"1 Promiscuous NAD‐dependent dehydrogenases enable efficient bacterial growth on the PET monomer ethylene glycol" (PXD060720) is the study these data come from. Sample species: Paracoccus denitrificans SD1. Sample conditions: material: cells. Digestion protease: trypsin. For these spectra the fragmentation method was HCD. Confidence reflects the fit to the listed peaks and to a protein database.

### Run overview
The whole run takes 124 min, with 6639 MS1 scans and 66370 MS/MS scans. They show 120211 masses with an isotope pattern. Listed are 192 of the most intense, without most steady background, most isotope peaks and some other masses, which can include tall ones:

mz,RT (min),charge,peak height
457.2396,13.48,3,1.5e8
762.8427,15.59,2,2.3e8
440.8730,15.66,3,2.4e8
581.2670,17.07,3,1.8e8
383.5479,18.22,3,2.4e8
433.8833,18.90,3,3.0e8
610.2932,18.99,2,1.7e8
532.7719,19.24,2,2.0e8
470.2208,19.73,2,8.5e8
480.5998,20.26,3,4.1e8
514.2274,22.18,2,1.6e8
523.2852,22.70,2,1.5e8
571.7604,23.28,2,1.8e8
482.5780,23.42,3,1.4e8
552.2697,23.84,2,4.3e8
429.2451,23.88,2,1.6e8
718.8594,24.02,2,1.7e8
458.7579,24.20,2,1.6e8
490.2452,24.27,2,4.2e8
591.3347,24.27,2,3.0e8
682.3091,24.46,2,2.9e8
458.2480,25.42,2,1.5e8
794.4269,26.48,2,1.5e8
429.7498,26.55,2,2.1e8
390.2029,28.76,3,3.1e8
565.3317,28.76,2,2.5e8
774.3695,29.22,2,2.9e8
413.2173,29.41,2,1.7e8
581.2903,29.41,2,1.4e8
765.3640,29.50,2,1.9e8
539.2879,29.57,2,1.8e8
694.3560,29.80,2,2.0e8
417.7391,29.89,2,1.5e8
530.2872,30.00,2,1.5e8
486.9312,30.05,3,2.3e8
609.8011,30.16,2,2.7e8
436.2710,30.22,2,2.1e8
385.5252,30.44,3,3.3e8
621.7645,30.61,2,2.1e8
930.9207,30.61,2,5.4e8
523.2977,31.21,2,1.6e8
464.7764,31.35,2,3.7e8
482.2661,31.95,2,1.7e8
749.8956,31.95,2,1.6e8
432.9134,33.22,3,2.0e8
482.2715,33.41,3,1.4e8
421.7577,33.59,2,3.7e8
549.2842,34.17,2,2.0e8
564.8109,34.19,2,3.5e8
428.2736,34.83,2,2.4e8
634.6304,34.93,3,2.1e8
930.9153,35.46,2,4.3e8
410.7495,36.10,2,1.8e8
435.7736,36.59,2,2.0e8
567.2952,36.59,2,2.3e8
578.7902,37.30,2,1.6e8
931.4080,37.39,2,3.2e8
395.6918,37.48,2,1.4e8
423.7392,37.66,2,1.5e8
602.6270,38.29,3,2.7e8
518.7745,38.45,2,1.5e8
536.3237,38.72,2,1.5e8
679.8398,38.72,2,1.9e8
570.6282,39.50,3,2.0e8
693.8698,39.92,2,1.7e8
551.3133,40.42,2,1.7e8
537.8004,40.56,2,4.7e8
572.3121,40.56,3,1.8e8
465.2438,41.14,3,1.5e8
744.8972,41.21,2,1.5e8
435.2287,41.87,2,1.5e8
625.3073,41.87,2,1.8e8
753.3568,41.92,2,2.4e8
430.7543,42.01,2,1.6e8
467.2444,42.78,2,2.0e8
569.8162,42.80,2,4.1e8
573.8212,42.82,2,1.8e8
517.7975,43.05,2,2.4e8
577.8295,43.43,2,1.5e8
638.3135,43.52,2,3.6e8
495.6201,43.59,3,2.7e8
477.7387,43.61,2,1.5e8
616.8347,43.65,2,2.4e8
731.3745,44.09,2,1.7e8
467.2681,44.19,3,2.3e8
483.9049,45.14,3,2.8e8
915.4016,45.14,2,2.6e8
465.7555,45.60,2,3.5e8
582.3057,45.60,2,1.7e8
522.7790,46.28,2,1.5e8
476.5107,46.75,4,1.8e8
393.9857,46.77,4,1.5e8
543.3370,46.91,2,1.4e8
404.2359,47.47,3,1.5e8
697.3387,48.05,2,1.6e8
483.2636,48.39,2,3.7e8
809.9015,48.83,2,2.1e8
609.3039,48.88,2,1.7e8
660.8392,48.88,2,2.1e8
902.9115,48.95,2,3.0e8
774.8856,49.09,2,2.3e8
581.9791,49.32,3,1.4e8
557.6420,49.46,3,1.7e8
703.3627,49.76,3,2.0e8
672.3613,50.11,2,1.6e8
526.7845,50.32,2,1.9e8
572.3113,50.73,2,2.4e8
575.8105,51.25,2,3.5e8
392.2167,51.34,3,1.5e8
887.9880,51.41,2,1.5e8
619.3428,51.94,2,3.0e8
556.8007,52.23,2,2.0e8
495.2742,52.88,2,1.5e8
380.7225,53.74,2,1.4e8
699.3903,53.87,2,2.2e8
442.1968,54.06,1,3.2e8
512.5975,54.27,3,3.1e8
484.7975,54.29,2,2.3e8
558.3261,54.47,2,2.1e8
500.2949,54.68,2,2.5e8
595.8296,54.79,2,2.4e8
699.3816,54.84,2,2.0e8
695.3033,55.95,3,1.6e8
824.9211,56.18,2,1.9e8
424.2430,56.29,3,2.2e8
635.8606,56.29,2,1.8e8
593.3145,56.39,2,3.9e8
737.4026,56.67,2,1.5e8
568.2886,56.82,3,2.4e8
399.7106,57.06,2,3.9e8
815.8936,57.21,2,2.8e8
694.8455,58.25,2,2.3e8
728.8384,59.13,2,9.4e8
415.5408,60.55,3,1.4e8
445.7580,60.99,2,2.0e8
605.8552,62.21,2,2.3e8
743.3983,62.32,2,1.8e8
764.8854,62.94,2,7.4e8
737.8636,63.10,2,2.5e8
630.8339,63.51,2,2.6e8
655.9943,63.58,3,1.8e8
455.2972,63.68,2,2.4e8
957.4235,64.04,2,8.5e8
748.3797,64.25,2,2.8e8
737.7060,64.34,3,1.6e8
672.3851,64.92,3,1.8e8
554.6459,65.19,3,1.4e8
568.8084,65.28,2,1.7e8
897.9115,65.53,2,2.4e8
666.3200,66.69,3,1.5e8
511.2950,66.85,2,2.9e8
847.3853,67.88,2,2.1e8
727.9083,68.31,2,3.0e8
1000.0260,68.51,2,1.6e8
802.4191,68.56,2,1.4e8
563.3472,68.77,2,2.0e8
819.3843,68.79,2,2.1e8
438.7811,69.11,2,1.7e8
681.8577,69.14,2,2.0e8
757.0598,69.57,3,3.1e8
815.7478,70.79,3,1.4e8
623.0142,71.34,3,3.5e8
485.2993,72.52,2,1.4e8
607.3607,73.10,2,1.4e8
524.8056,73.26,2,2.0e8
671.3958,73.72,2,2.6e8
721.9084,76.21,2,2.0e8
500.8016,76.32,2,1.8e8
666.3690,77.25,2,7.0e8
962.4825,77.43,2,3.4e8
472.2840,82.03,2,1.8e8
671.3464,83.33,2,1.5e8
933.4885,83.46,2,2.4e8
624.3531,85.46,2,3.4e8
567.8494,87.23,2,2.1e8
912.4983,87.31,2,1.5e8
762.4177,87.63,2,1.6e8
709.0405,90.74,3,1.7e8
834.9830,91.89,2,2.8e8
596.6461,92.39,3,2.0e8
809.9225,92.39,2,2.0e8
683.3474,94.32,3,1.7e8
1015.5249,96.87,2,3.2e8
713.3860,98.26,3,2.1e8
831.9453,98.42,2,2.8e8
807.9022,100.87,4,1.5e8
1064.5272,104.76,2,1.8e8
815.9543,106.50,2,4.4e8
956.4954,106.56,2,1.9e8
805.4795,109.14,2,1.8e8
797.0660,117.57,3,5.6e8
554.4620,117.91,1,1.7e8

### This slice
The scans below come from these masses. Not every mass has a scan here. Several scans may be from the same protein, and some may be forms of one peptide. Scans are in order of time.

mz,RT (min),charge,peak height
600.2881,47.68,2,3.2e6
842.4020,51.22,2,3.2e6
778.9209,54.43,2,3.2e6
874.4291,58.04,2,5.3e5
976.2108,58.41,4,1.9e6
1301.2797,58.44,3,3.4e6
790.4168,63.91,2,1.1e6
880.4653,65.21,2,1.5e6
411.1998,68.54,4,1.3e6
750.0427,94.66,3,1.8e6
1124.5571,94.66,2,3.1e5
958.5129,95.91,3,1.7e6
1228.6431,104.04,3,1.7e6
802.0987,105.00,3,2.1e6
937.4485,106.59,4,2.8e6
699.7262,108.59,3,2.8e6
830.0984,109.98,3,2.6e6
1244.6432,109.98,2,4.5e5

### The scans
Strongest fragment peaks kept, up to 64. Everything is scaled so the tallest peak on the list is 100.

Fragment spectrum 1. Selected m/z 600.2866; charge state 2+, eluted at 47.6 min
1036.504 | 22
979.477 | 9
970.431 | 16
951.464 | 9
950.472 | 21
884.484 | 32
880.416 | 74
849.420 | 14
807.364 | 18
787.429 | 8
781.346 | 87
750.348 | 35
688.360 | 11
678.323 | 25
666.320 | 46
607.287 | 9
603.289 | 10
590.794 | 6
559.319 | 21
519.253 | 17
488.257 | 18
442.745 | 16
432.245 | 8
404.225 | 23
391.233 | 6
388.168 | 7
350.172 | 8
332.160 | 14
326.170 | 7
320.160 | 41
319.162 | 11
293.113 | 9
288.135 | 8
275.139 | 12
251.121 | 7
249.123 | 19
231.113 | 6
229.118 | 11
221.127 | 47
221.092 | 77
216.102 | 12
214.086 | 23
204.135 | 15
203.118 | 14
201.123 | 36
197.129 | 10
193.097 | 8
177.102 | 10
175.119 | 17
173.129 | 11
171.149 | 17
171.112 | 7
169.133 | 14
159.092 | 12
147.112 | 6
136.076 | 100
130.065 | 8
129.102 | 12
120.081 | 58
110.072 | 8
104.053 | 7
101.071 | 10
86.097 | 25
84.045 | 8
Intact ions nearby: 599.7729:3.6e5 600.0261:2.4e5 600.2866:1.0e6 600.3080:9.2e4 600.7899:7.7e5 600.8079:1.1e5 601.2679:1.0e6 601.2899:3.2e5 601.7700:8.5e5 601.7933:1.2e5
Peaks accounted for: 136.076 imm. Y; 781.346 y(7); 221.092 b(2); 880.416 y(8); 120.081 imm. F; 666.320 y(6); 320.160 b(3); 404.225 y(4); 1036.504 y(10); 175.119 y(1); 519.253 y(5); 979.477 y(9); 193.097 a(2); 251.121 y(5)-H2O^2+
Candidate peptides:
- YGVVDFDATGR, firm, 99%
Protein: Glucose-1-phosphate thymidylyltransferase (Pden_2119, A1B3W7)
Further peaks fit a co-eluting peptide: DLYEAMETAR, charge 2, m/z 599.77; its peaks: 229.118 b(2); 607.287 y(5); 678.323 y(6); 807.364 y(7); 970.431 y(8)

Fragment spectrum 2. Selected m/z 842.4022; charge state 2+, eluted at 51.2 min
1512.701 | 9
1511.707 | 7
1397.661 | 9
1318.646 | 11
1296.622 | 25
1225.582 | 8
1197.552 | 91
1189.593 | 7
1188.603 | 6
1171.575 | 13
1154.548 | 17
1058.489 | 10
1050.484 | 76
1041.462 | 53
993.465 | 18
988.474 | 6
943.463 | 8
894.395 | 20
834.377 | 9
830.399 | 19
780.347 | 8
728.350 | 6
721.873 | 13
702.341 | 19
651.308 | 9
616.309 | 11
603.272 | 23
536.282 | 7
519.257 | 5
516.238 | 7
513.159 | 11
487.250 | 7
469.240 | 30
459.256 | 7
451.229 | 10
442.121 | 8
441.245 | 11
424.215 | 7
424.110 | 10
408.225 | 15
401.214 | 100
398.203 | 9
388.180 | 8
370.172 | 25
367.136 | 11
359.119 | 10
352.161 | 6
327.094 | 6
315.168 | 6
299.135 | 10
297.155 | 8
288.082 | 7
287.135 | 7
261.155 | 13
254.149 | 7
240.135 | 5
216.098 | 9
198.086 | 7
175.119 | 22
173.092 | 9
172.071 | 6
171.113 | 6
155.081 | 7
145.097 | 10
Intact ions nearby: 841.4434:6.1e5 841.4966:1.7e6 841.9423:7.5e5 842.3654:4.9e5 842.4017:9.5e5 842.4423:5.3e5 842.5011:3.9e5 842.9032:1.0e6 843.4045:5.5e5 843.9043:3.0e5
Peaks accounted for: 401.214 y(3); 1197.552 y(10); 1050.484 y(9); 469.240 b(6)-H2O; 370.172 b(5)-H2O; 1296.622 y(11); 603.272 y(5); 175.119 y(1); 830.399 y(7); 702.341 y(6); 993.465 y(8); 616.309 b(7)-H2O; 145.097 a(2); 216.098 int(TGG); 173.092 b(2); 1397.661 y(12); 1512.701 y(14) M+1; 388.180 b(5); 297.155 int(QVS-H2O); 487.250 b(6); 516.238 y(4); 1511.707 y(14); 155.081 b(2)-H2O; 198.086 int(TGG-H2O); 459.256 a(6); 287.135 b(4); 315.168 int(QVS)
Candidate peptides:
- ATGGTVFGYQVSDPER, firm, 99%
Protein: Glucose-1-phosphate thymidylyltransferase (Pden_2119, A1B3W7)

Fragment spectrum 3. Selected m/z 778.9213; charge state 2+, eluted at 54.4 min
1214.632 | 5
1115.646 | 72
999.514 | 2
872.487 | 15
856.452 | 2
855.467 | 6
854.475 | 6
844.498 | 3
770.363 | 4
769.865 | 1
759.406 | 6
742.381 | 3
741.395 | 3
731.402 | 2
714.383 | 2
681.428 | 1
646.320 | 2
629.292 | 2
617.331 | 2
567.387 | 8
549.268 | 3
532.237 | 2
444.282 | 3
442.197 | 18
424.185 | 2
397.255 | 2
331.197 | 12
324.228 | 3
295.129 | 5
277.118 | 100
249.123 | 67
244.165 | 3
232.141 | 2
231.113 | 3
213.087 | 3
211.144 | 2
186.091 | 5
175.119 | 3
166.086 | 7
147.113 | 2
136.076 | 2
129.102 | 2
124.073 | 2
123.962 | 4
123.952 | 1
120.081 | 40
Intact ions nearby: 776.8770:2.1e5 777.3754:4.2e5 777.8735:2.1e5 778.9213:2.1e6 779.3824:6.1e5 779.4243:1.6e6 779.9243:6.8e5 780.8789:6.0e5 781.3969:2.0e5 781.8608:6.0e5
Peaks accounted for: nothing assigned
Candidate peptides: unknown

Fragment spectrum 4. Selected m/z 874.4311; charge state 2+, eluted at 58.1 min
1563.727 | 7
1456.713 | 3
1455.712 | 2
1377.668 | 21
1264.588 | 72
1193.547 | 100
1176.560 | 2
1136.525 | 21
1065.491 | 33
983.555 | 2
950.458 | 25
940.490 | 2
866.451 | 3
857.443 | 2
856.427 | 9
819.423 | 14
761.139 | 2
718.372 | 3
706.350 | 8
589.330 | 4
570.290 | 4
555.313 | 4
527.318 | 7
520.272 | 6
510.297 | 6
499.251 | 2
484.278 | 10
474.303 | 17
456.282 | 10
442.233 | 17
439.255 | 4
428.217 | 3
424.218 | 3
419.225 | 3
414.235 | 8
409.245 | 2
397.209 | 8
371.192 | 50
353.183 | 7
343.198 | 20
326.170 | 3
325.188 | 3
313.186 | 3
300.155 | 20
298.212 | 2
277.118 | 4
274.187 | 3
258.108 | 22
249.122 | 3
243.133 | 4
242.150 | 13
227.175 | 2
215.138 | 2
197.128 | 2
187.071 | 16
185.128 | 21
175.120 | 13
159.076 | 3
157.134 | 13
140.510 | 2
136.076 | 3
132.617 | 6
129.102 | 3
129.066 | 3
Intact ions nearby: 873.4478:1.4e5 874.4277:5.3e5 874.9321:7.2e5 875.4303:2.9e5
Peaks accounted for: 1193.547 y(11); 1264.588 y(12); 371.192 b(4); 1065.491 y(9); 950.458 y(8); 258.108 int(AGE); 1136.525 y(10); 185.128 b(2); 1377.668 y(13); 300.155 int(GEL); 343.198 a(4); 474.303 y(4); 187.071 int(GE); 819.423 y(7); 242.150 b(3); 157.134 a(2); 175.120 y(1); 456.282 a(5); 484.278 b(5); 527.318 a(6); 1563.727 y(15); 353.183 b(4)-H2O; 555.313 b(6); 589.330 y(5); 243.133 int(EL); 313.186 int(LAGA); 274.187 y(2); 159.076 int(GE-CO); 718.372 y(6); 129.066 int(AG); 215.138 int(EL-CO)
Candidate peptides:
- LAGELAGADMTEDSIVR, firm, 99%
Protein: Monosaccharide ABC transporter ATP-binding protein, CUT2 family (Pden_4769, A1BBD6)

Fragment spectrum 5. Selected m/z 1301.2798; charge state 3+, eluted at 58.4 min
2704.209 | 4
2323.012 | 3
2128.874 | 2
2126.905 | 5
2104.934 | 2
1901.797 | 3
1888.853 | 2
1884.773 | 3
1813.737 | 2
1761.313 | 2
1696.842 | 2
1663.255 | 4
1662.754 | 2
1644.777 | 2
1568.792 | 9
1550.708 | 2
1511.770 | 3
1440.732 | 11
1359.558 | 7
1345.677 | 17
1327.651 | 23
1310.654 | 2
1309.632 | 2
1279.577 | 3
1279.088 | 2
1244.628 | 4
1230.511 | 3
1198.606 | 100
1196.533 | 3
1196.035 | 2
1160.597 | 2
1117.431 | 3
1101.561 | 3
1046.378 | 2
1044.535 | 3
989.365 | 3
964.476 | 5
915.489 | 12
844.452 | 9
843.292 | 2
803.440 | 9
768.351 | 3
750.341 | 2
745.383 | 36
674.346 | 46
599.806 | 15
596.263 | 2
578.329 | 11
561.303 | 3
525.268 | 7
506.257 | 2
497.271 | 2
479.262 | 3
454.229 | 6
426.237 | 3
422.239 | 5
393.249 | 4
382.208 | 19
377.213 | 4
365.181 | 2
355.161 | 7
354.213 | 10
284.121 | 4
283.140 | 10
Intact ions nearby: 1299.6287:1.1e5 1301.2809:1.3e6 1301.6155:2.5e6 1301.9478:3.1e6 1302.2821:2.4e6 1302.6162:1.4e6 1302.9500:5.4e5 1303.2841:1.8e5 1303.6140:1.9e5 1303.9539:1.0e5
Peaks accounted for: 1198.606 y(12); 674.346 y(6); 745.383 y(7); 1327.651 y(13); 382.208 b(4); 1345.677 b(14); 599.806 y(12)^2+; 915.489 y(9); 1440.732 y(14); 578.329 b(6); 283.140 b(3); 354.213 a(4); 844.452 y(8); 1568.792 y(16); 803.440 b(8); 355.161 int(PGEA); 525.268 int(PGEAVA); 454.229 int(PGEAV); 422.239 int(PVPQ); 1663.255 y(33)^2+ M+1; 377.213 y(3); 2704.209 b(27); 393.249 int(PVPV); 1244.628 b(13); 1101.561 y(11); 561.303 b(6)-NH3; 1044.535 y(10); 479.262 b(5); 1511.770 y(15); 365.181 b(4)-NH3; 2104.934 b(21); 1309.632 y(13)-H2O; 1662.754 y(33)^2+; 1279.088 y(25)^2+; 596.263 int(PQPASD); 1644.777 b(17); 1888.853 b(19); 506.257 y(4); 1696.842 y(17)
Candidate peptides:
- ANPVPVPQPASDATPSDDESETQGALEPGEAVAPAETTR, firm, 99%
Protein: Protease FtsH subunit HflC (Pden_3671, A1B894)

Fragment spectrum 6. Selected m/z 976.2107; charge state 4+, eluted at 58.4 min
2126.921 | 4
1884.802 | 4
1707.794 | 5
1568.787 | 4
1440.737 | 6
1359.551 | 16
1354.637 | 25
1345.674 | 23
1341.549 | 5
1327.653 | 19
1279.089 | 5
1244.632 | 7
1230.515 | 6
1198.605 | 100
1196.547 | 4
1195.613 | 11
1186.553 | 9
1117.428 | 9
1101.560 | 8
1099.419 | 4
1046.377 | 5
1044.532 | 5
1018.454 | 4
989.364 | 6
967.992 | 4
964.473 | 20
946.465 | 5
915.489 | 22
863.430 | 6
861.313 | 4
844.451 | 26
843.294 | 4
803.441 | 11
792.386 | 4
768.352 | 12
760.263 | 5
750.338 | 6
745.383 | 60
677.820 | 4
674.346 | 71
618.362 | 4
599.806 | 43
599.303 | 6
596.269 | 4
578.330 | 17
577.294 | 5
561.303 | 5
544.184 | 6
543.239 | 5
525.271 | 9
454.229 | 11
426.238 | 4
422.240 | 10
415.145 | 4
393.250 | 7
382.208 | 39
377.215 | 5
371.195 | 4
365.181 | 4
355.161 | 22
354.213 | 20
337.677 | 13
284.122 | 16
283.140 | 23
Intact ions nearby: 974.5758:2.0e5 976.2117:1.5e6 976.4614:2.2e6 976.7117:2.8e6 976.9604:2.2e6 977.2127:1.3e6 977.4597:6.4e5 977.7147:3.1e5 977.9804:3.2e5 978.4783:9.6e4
The same neutral mass as scan 5, at another charge and at about the same time. The peaks in common include that scan's y(10), y(11), y(12), y(12)^2+, y(13), y(14), y(16) and y(25)^2+.
Peaks accounted for: 1198.605 y(12); 674.346 y(6); 745.383 y(7); 599.806 y(12)^2+; 382.208 b(4); 844.451 y(8); 283.140 b(3); 1345.674 b(14); 355.161 int(PGEA); 915.489 y(9); 354.213 a(4); 1327.653 y(13); 578.330 b(6); 284.122 int(EPG); 337.677 y(6)^2+; 454.229 int(PGEAV); 803.441 b(8); 422.240 int(PVPQ); 525.271 int(PGEAVA); 1101.560 y(11); 393.250 int(PVPV); 1244.632 b(13); 1440.737 y(14); 1044.532 y(10); 377.215 y(3); 1279.089 y(25)^2+; 577.294 y(5); 561.303 b(6)-NH3; 543.239 int(PASDAT); 365.181 b(4)-NH3; 415.145 int(PSDD); 596.269 int(PQPASD); 618.362 int(PVPVPQ); 1568.787 y(16); 371.195 int(GALE)
Candidate peptides:
- ANPVPVPQPASDATPSDDESETQGALEPGEAVAPAETTR, good, 90%
Protein: Protease FtsH subunit HflC (Pden_3671, A1B894)
Further peaks fit a co-eluting peptide: VEAGELPAPAPTDAWASDR, charge 2, m/z 976.97; its peaks: 599.303 b(6); 1018.454 y(9); 1186.553 y(11); 1354.637 y(13)

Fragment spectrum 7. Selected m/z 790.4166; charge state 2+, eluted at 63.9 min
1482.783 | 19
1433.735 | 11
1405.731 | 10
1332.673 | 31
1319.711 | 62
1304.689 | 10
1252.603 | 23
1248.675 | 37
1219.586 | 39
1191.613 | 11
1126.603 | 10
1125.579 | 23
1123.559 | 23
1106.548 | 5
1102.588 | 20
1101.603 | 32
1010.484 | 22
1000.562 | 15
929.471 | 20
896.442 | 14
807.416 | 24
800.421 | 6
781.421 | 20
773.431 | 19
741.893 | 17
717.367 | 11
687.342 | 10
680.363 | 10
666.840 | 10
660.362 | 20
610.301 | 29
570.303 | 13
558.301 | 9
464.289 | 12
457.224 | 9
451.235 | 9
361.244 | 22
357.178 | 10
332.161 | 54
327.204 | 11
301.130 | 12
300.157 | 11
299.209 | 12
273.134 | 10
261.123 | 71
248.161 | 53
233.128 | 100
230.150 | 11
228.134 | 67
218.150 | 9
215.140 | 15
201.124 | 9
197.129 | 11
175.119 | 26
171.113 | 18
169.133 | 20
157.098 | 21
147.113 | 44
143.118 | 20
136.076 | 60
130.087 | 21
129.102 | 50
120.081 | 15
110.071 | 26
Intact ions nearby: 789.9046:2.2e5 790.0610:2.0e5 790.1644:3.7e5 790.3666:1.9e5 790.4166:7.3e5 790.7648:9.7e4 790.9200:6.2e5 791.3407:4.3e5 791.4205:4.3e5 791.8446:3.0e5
Peaks accounted for: nothing assigned
Candidate peptides: no reliable match
Part of the spectrum fits: TFHAIWQSSGQPVELEAQSPR, charge 3, m/z 790.06; its peaks: 175.119 y(1); 558.301 y(5); 570.303 b(5); 687.342 y(6); 800.421 y(7); 929.471 y(8)

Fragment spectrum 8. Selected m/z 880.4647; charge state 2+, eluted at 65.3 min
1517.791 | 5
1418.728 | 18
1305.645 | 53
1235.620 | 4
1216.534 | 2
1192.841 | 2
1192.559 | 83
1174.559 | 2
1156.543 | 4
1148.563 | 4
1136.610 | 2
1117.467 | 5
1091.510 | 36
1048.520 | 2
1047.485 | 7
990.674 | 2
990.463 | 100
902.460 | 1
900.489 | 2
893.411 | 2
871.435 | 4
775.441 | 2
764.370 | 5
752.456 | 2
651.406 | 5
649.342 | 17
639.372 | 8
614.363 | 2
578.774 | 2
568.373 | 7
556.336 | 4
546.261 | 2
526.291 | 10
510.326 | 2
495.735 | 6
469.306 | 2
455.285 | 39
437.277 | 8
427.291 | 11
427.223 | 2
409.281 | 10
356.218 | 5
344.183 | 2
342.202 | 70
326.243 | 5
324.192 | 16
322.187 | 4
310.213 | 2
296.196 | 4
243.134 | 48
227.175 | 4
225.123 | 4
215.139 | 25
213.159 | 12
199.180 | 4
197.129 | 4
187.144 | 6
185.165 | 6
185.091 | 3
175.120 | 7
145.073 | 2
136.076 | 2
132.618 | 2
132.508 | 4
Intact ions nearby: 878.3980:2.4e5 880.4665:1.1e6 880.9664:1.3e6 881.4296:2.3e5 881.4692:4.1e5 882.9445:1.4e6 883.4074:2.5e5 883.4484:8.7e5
Peaks accounted for: 990.463 y(8); 1192.559 y(10); 342.202 b(3); 1305.645 y(11); 243.134 b(2); 455.285 b(4); 1091.510 y(9); 215.139 a(2); 1418.728 y(12); 649.342 y(5); 324.192 b(3)-H2O; 213.159 int(IV); 427.291 a(4); 437.277 b(4)-H2O; 568.373 b(5); 175.120 y(1); 495.735 y(8)^2+; 185.165 int(IV-CO); 764.370 y(6); 326.243 int(IVI); 651.406 b(6)-H2O; 1517.791 y(13); 225.123 b(2)-H2O; 199.180 int(II-CO); 227.175 int(II); 322.187 y(2); 546.261 y(9)^2+; 893.411 y(7); 752.456 b(7)-H2O; 1174.559 y(10)-H2O
Candidate peptides:
- EIVIITTPEDQAQFR, firm, 99%
Protein: Glucose-1-phosphate thymidylyltransferase (Pden_2119, A1B3W7)

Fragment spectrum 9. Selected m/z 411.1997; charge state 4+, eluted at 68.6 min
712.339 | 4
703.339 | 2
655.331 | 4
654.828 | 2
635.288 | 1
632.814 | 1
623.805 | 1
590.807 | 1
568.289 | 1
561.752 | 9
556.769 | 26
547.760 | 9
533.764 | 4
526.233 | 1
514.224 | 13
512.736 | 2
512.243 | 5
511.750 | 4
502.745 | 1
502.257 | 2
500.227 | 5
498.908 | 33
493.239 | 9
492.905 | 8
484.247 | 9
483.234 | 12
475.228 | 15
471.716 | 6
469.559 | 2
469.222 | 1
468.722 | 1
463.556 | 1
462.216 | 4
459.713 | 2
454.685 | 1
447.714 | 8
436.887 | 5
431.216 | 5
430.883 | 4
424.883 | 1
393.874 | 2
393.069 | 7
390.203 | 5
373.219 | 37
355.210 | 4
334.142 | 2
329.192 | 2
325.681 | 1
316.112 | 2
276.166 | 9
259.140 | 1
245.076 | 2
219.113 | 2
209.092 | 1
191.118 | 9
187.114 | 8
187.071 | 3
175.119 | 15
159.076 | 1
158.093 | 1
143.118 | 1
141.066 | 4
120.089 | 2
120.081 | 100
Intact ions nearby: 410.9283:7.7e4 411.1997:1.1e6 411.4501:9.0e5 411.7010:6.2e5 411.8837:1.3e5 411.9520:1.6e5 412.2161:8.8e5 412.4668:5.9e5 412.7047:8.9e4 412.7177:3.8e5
Peaks accounted for: nothing assigned
Candidate peptides: no confident match

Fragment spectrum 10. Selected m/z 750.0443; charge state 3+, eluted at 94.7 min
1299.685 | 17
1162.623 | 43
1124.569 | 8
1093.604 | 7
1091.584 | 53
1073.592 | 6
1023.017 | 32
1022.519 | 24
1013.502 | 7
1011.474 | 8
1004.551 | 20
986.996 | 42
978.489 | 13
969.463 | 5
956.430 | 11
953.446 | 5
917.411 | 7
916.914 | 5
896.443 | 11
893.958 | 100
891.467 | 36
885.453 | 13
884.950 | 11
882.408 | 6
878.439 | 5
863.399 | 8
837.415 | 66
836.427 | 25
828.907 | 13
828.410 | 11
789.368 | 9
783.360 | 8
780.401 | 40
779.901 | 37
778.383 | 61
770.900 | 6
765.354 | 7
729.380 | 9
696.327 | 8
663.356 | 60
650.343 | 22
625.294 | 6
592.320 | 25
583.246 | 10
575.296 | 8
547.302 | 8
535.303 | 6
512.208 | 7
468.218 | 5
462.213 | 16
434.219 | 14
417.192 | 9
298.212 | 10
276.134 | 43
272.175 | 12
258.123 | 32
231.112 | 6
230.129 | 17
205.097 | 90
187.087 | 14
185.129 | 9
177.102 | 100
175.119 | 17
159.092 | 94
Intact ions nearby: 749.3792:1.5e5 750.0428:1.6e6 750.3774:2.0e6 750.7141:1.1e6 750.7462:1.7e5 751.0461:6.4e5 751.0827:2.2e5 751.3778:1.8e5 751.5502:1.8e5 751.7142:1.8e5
Peaks accounted for: 177.102 a(2); 893.958 y(17)^2+; 159.092 imm. W; 205.097 b(2); 837.415 y(16)^2+; 778.383 y(7); 663.356 y(6); 1091.584 y(10); 276.134 b(3); 1162.623 y(11); 986.996 y(18)^2+; 780.401 y(15)^2+ M+1; 779.901 y(15)^2+; 891.467 y(8); 1023.017 y(19)^2+ M+1; 258.123 b(3)-H2O; 592.320 y(5); 1022.519 y(19)^2+; 650.343 y(12)^2+; 1004.551 y(9); 1299.685 y(12); 175.119 y(1); 462.213 b(4); 434.219 a(4); 187.087 b(2)-H2O; 978.489 y(18)-NH3^2+; 885.453 y(17)-NH3^2+; 828.907 b(16)^2+; 828.410 y(16)-H2O^2+; 884.950 y(17)-H2O^2+; 729.380 y(14)^2+; 547.302 a(5); 575.296 b(5); 1013.502 y(19)-H2O^2+; 535.303 y(4); 770.900 y(15)-H2O^2+
Candidate peptides:
- GFAWLDTGTHASLLDAGNFVR, firm, 99%
Protein: Glucose-1-phosphate thymidylyltransferase (Pden_2119, A1B3W7)

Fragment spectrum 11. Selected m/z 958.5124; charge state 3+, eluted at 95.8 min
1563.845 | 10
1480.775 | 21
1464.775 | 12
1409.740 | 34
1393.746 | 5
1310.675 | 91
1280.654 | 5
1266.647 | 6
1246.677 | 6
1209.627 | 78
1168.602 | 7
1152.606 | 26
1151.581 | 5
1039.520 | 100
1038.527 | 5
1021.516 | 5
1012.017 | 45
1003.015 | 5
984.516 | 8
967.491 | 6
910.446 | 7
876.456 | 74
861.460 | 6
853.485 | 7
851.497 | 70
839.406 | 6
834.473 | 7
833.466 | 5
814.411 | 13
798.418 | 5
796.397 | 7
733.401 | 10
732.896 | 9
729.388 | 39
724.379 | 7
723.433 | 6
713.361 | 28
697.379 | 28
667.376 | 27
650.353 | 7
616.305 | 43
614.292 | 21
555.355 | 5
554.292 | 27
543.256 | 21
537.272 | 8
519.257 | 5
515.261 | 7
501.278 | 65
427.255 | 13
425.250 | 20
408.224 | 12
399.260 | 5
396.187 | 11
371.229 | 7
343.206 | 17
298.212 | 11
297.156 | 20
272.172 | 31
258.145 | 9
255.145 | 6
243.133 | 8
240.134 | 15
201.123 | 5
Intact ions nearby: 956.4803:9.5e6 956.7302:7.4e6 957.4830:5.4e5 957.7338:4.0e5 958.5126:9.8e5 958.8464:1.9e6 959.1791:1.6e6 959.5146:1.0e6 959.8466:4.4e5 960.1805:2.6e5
Peaks accounted for: 1039.520 y(9); 1310.675 y(12); 1209.627 y(11); 876.456 y(8); 851.497 b(8); 501.278 y(5); 1012.017 y(19)^2+; 616.305 y(6); 729.388 y(7); 1409.740 y(13); 272.172 y(2); 697.379 b(13)^2+; 1152.606 y(10); 1480.775 y(14); 614.292 int(PPSNFA); 543.256 int(PPSNF); 425.250 int(KPAQ); 297.156 int(PAQ); 343.206 y(3); 240.134 int(EK-H2O); 427.255 b(4); 1464.775 b(14); 396.187 int(PPSN); 298.212 b(3); 733.401 b(14)^2+ M+1; 1563.845 b(15); 732.896 b(14)^2+; 258.145 int(EK); 243.133 int(IE); 724.379 b(14)-NH3^2+; 371.229 int(IEK); 834.473 b(8)-NH3; 255.145 y(2)-NH3; 861.460 b(17)^2+; 1246.677 b(12); 723.433 b(7); 1393.746 b(13); 399.260 a(4); 201.123 int(VT); 1003.015 y(19)-H2O^2+; 555.355 b(5); 1151.581 y(22)-NH3^2+; 1021.516 y(9)-H2O
Candidate peptides:
- AIIEKPAQPPSNFAVTGLYFLDGTAPR, firm, 99%
Protein: Glucose-1-phosphate thymidylyltransferase (Pden_2119, A1B3W7)

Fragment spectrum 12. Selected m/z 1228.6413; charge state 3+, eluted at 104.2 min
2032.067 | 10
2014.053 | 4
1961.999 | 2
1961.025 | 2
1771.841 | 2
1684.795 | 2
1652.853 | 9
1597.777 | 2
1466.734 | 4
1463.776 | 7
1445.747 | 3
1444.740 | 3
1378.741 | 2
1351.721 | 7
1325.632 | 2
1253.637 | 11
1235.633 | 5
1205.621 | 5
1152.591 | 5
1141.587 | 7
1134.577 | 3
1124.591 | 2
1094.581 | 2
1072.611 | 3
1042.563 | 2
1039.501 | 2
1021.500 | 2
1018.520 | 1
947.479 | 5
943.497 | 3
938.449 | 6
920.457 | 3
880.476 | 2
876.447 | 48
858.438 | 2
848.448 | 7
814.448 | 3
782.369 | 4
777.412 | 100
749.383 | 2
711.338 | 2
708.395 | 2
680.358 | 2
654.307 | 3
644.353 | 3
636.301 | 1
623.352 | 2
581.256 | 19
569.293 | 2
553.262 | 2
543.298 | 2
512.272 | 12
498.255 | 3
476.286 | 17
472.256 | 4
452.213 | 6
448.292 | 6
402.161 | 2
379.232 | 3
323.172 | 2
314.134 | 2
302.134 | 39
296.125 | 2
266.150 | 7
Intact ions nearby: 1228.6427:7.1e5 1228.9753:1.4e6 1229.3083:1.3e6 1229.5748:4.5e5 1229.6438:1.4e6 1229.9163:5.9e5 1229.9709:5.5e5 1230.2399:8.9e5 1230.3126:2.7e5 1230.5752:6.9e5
Peaks accounted for: 777.412 y(8); 302.134 y(3); 581.256 int(PPQEE); 476.286 int(PPAPL); 512.272 y(5); 1253.637 b(14); 2032.067 b(22); 1652.853 y(16); 1463.776 b(16); 266.150 int(APP); 938.449 b(11); 452.213 int(PPQE); 1152.591 b(13); 1235.633 b(14)-H2O; 2014.053 b(22)-H2O; 782.369 b(9); 1445.747 b(16)-H2O; 379.232 int(PAPL); 498.255 int(PESLA); 1134.577 b(13)-H2O; 1072.611 y(11); 654.307 b(7); 920.457 b(11)-H2O; 1961.025 b(21); 314.134 int(PES); 569.293 int(PESLAA); 1039.501 b(12); 680.358 y(7); 296.125 int(PES-H2O); 323.172 int(PPQ); 1124.591 a(13); 1021.500 b(12)-H2O; 711.338 b(8); 636.301 b(7)-H2O
Candidate peptides:
- EGEPLGAGAGVTLTPLPESLAAPPQEEPVVPPAPLPAD, good, 90%
Protein: Protease FtsH subunit HflC (Pden_3671, A1B894)

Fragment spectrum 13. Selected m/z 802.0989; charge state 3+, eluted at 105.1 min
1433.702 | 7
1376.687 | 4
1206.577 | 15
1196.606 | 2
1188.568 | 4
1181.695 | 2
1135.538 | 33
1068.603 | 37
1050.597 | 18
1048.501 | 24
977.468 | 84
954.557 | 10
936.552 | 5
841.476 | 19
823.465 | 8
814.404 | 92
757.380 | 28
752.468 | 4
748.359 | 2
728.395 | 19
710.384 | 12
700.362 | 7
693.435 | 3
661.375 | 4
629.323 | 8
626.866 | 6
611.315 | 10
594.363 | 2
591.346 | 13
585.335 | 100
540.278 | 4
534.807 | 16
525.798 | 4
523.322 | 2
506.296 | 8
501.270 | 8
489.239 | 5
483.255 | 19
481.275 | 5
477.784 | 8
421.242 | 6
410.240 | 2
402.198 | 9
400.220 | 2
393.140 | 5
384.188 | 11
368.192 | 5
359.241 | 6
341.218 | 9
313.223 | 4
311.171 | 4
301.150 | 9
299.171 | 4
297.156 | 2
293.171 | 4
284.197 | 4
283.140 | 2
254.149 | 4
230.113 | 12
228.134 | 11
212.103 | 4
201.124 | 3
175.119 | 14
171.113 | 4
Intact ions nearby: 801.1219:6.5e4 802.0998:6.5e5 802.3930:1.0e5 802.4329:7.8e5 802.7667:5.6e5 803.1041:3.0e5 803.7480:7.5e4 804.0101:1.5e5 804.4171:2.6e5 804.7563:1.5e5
Peaks accounted for: nothing assigned
Candidate peptides: unidentified

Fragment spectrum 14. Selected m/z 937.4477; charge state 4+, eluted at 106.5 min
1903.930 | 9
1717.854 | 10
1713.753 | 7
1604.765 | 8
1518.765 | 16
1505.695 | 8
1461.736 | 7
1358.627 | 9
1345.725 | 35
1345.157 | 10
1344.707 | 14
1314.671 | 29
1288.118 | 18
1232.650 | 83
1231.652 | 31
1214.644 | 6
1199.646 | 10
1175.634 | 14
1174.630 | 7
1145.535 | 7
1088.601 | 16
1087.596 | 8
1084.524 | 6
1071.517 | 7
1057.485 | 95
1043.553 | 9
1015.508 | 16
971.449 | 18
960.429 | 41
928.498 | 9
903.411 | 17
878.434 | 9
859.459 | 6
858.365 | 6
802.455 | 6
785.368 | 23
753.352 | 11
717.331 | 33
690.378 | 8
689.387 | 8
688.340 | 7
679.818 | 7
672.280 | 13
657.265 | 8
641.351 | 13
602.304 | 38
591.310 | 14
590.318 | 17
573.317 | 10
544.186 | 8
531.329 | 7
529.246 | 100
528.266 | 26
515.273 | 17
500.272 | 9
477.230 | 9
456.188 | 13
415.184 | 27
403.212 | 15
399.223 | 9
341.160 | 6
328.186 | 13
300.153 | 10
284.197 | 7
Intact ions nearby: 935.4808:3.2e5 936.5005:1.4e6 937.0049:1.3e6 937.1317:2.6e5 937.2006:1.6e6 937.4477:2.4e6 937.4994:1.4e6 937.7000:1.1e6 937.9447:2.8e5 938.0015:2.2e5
Peaks accounted for: nothing assigned
Candidate peptides: unknown
Part of the spectrum fits: LGLAGFNGVELLDGLPMR, charge 2, m/z 936.51; its peaks: 284.197 b(3); 403.212 y(3); 573.317 y(5); 688.340 y(6); 1043.553 y(9); 1199.646 y(11)

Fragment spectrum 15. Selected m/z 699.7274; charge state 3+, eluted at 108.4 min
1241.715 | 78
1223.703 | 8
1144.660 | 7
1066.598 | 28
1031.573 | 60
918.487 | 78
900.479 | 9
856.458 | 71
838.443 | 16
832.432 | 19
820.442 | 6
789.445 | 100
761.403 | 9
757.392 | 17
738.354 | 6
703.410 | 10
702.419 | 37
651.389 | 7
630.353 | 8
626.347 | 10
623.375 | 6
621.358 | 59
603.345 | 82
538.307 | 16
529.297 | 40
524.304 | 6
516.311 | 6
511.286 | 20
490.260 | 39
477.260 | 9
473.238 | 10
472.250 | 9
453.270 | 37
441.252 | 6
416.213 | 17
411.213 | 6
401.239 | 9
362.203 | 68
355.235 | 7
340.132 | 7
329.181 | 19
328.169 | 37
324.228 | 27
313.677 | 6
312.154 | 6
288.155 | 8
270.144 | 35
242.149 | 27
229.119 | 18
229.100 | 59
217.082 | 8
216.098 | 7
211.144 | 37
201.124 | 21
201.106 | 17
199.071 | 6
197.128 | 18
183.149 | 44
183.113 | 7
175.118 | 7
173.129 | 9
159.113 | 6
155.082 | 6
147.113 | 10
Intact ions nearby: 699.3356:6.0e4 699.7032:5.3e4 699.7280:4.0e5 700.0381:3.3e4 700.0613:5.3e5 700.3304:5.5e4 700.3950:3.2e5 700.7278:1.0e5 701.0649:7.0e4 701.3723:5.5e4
Peaks accounted for: nothing assigned
Candidate peptides: no confident match

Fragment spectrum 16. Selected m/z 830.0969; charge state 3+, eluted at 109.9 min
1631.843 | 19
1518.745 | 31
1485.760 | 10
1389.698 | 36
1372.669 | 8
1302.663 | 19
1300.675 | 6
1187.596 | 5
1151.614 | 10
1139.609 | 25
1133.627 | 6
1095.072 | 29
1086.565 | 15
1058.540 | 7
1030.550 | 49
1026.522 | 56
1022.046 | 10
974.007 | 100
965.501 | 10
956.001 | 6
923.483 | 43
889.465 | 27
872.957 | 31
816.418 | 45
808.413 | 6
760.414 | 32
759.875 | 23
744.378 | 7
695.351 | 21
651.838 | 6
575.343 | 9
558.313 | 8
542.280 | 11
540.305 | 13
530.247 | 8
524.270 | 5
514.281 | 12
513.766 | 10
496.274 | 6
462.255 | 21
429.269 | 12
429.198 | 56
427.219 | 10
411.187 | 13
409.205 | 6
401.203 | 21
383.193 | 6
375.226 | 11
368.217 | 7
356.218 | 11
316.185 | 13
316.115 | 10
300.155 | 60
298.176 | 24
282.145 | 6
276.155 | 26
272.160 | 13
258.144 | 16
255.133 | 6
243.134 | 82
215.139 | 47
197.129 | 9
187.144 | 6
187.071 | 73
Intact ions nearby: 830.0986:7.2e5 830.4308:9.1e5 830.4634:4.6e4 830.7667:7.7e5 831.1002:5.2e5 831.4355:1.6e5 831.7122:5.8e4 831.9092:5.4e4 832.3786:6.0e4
Peaks accounted for: 974.007 y(17)^2+; 243.134 int(EL); 187.071 b(2); 300.155 b(3); 429.198 b(4); 1026.522 y(9); 1030.550 y(18)^2+; 215.139 int(IT); 816.418 y(14)^2+; 923.483 y(16)^2+; 1389.698 y(12); 760.414 y(7); 1518.745 y(13); 872.957 y(15)^2+; 1095.072 y(19)^2+; 889.465 y(8); 276.155 y(2); 1139.609 y(10); 298.176 int(ITT-H2O); 759.875 y(13)^2+; 695.351 y(12)^2+; 462.255 y(4); 401.203 a(4); 1302.663 y(11); 1631.843 y(14); 258.144 y(2)-H2O; 1086.565 y(19)-NH3^2+; 316.185 int(ITT); 272.160 a(3); 411.187 b(4)-H2O; 429.269 int(ITTL); 356.218 int(LEI); 542.280 b(5); 375.226 y(3); 1022.046 y(18)-NH3^2+; 1151.614 y(20)^2+; 965.501 y(17)-NH3^2+; 513.766 y(9)^2+; 575.343 y(5); 197.129 int(IT-H2O); 1372.669 y(12)-NH3; 558.313 y(5)-NH3; 744.378 b(7); 187.144 int(IT-CO); 651.838 y(11)^2+; 282.145 b(3)-H2O; 524.270 b(5)-H2O
Candidate peptides:
- GELEITTLLESYLHEGQLSVEK, firm, 99%
Protein: Glucose-1-phosphate thymidylyltransferase (Pden_2119, A1B3W7)

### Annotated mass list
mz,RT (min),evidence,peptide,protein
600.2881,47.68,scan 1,YGVVDFDATGR,Glucose-1-phosphate thymidylyltransferase (A1B3W7)
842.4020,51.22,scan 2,ATGGTVFGYQVSDPER,Glucose-1-phosphate thymidylyltransferase (A1B3W7)
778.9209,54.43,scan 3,unlabelled,-
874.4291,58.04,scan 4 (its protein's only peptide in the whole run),LAGELAGADMTEDSIVR,"Monosaccharide ABC transporter ATP-binding protein, CUT2 family (A1BBD6) (rests on one peptide)"
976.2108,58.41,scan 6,ANPVPVPQPASDATPSDDESETQGALEPGEAVAPAETTR,Protease FtsH subunit HflC (A1B894)
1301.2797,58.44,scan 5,ANPVPVPQPASDATPSDDESETQGALEPGEAVAPAETTR,Protease FtsH subunit HflC (A1B894)
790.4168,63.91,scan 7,unlabelled,-
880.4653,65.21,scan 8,EIVIITTPEDQAQFR,Glucose-1-phosphate thymidylyltransferase (A1B3W7)
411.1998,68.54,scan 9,unlabelled,-
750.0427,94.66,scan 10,GFAWLDTGTHASLLDAGNFVR,Glucose-1-phosphate thymidylyltransferase (A1B3W7)
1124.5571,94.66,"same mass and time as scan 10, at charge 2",GFAWLDTGTHASLLDAGNFVR,Glucose-1-phosphate thymidylyltransferase (A1B3W7)
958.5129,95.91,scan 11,AIIEKPAQPPSNFAVTGLYFLDGTAPR,Glucose-1-phosphate thymidylyltransferase (A1B3W7)
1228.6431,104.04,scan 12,EGEPLGAGAGVTLTPLPESLAAPPQEEPVVPPAPLPAD,Protease FtsH subunit HflC (A1B894)
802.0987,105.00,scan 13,unlabelled,-
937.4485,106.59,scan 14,unlabelled,-
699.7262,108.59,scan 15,unlabelled,-
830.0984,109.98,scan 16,GELEITTLLESYLHEGQLSVEK,Glucose-1-phosphate thymidylyltransferase (A1B3W7)
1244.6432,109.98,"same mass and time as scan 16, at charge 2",GELEITTLLESYLHEGQLSVEK,Glucose-1-phosphate thymidylyltransferase (A1B3W7)

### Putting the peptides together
- Scans 1, 2, 8, 10, 11 and 16: 6 peptides of Glucose-1-phosphate thymidylyltransferase (Pden_2119, A1B3W7). These scans cover residues 58-72, 137-163, 166-192, 203-224 and 228-248 of its 300 residues.
- Scans 5, 6 and 12: 2 peptides of Protease FtsH subunit HflC (Pden_3671, A1B894). These scans cover residues 293-369 of its 369 residues.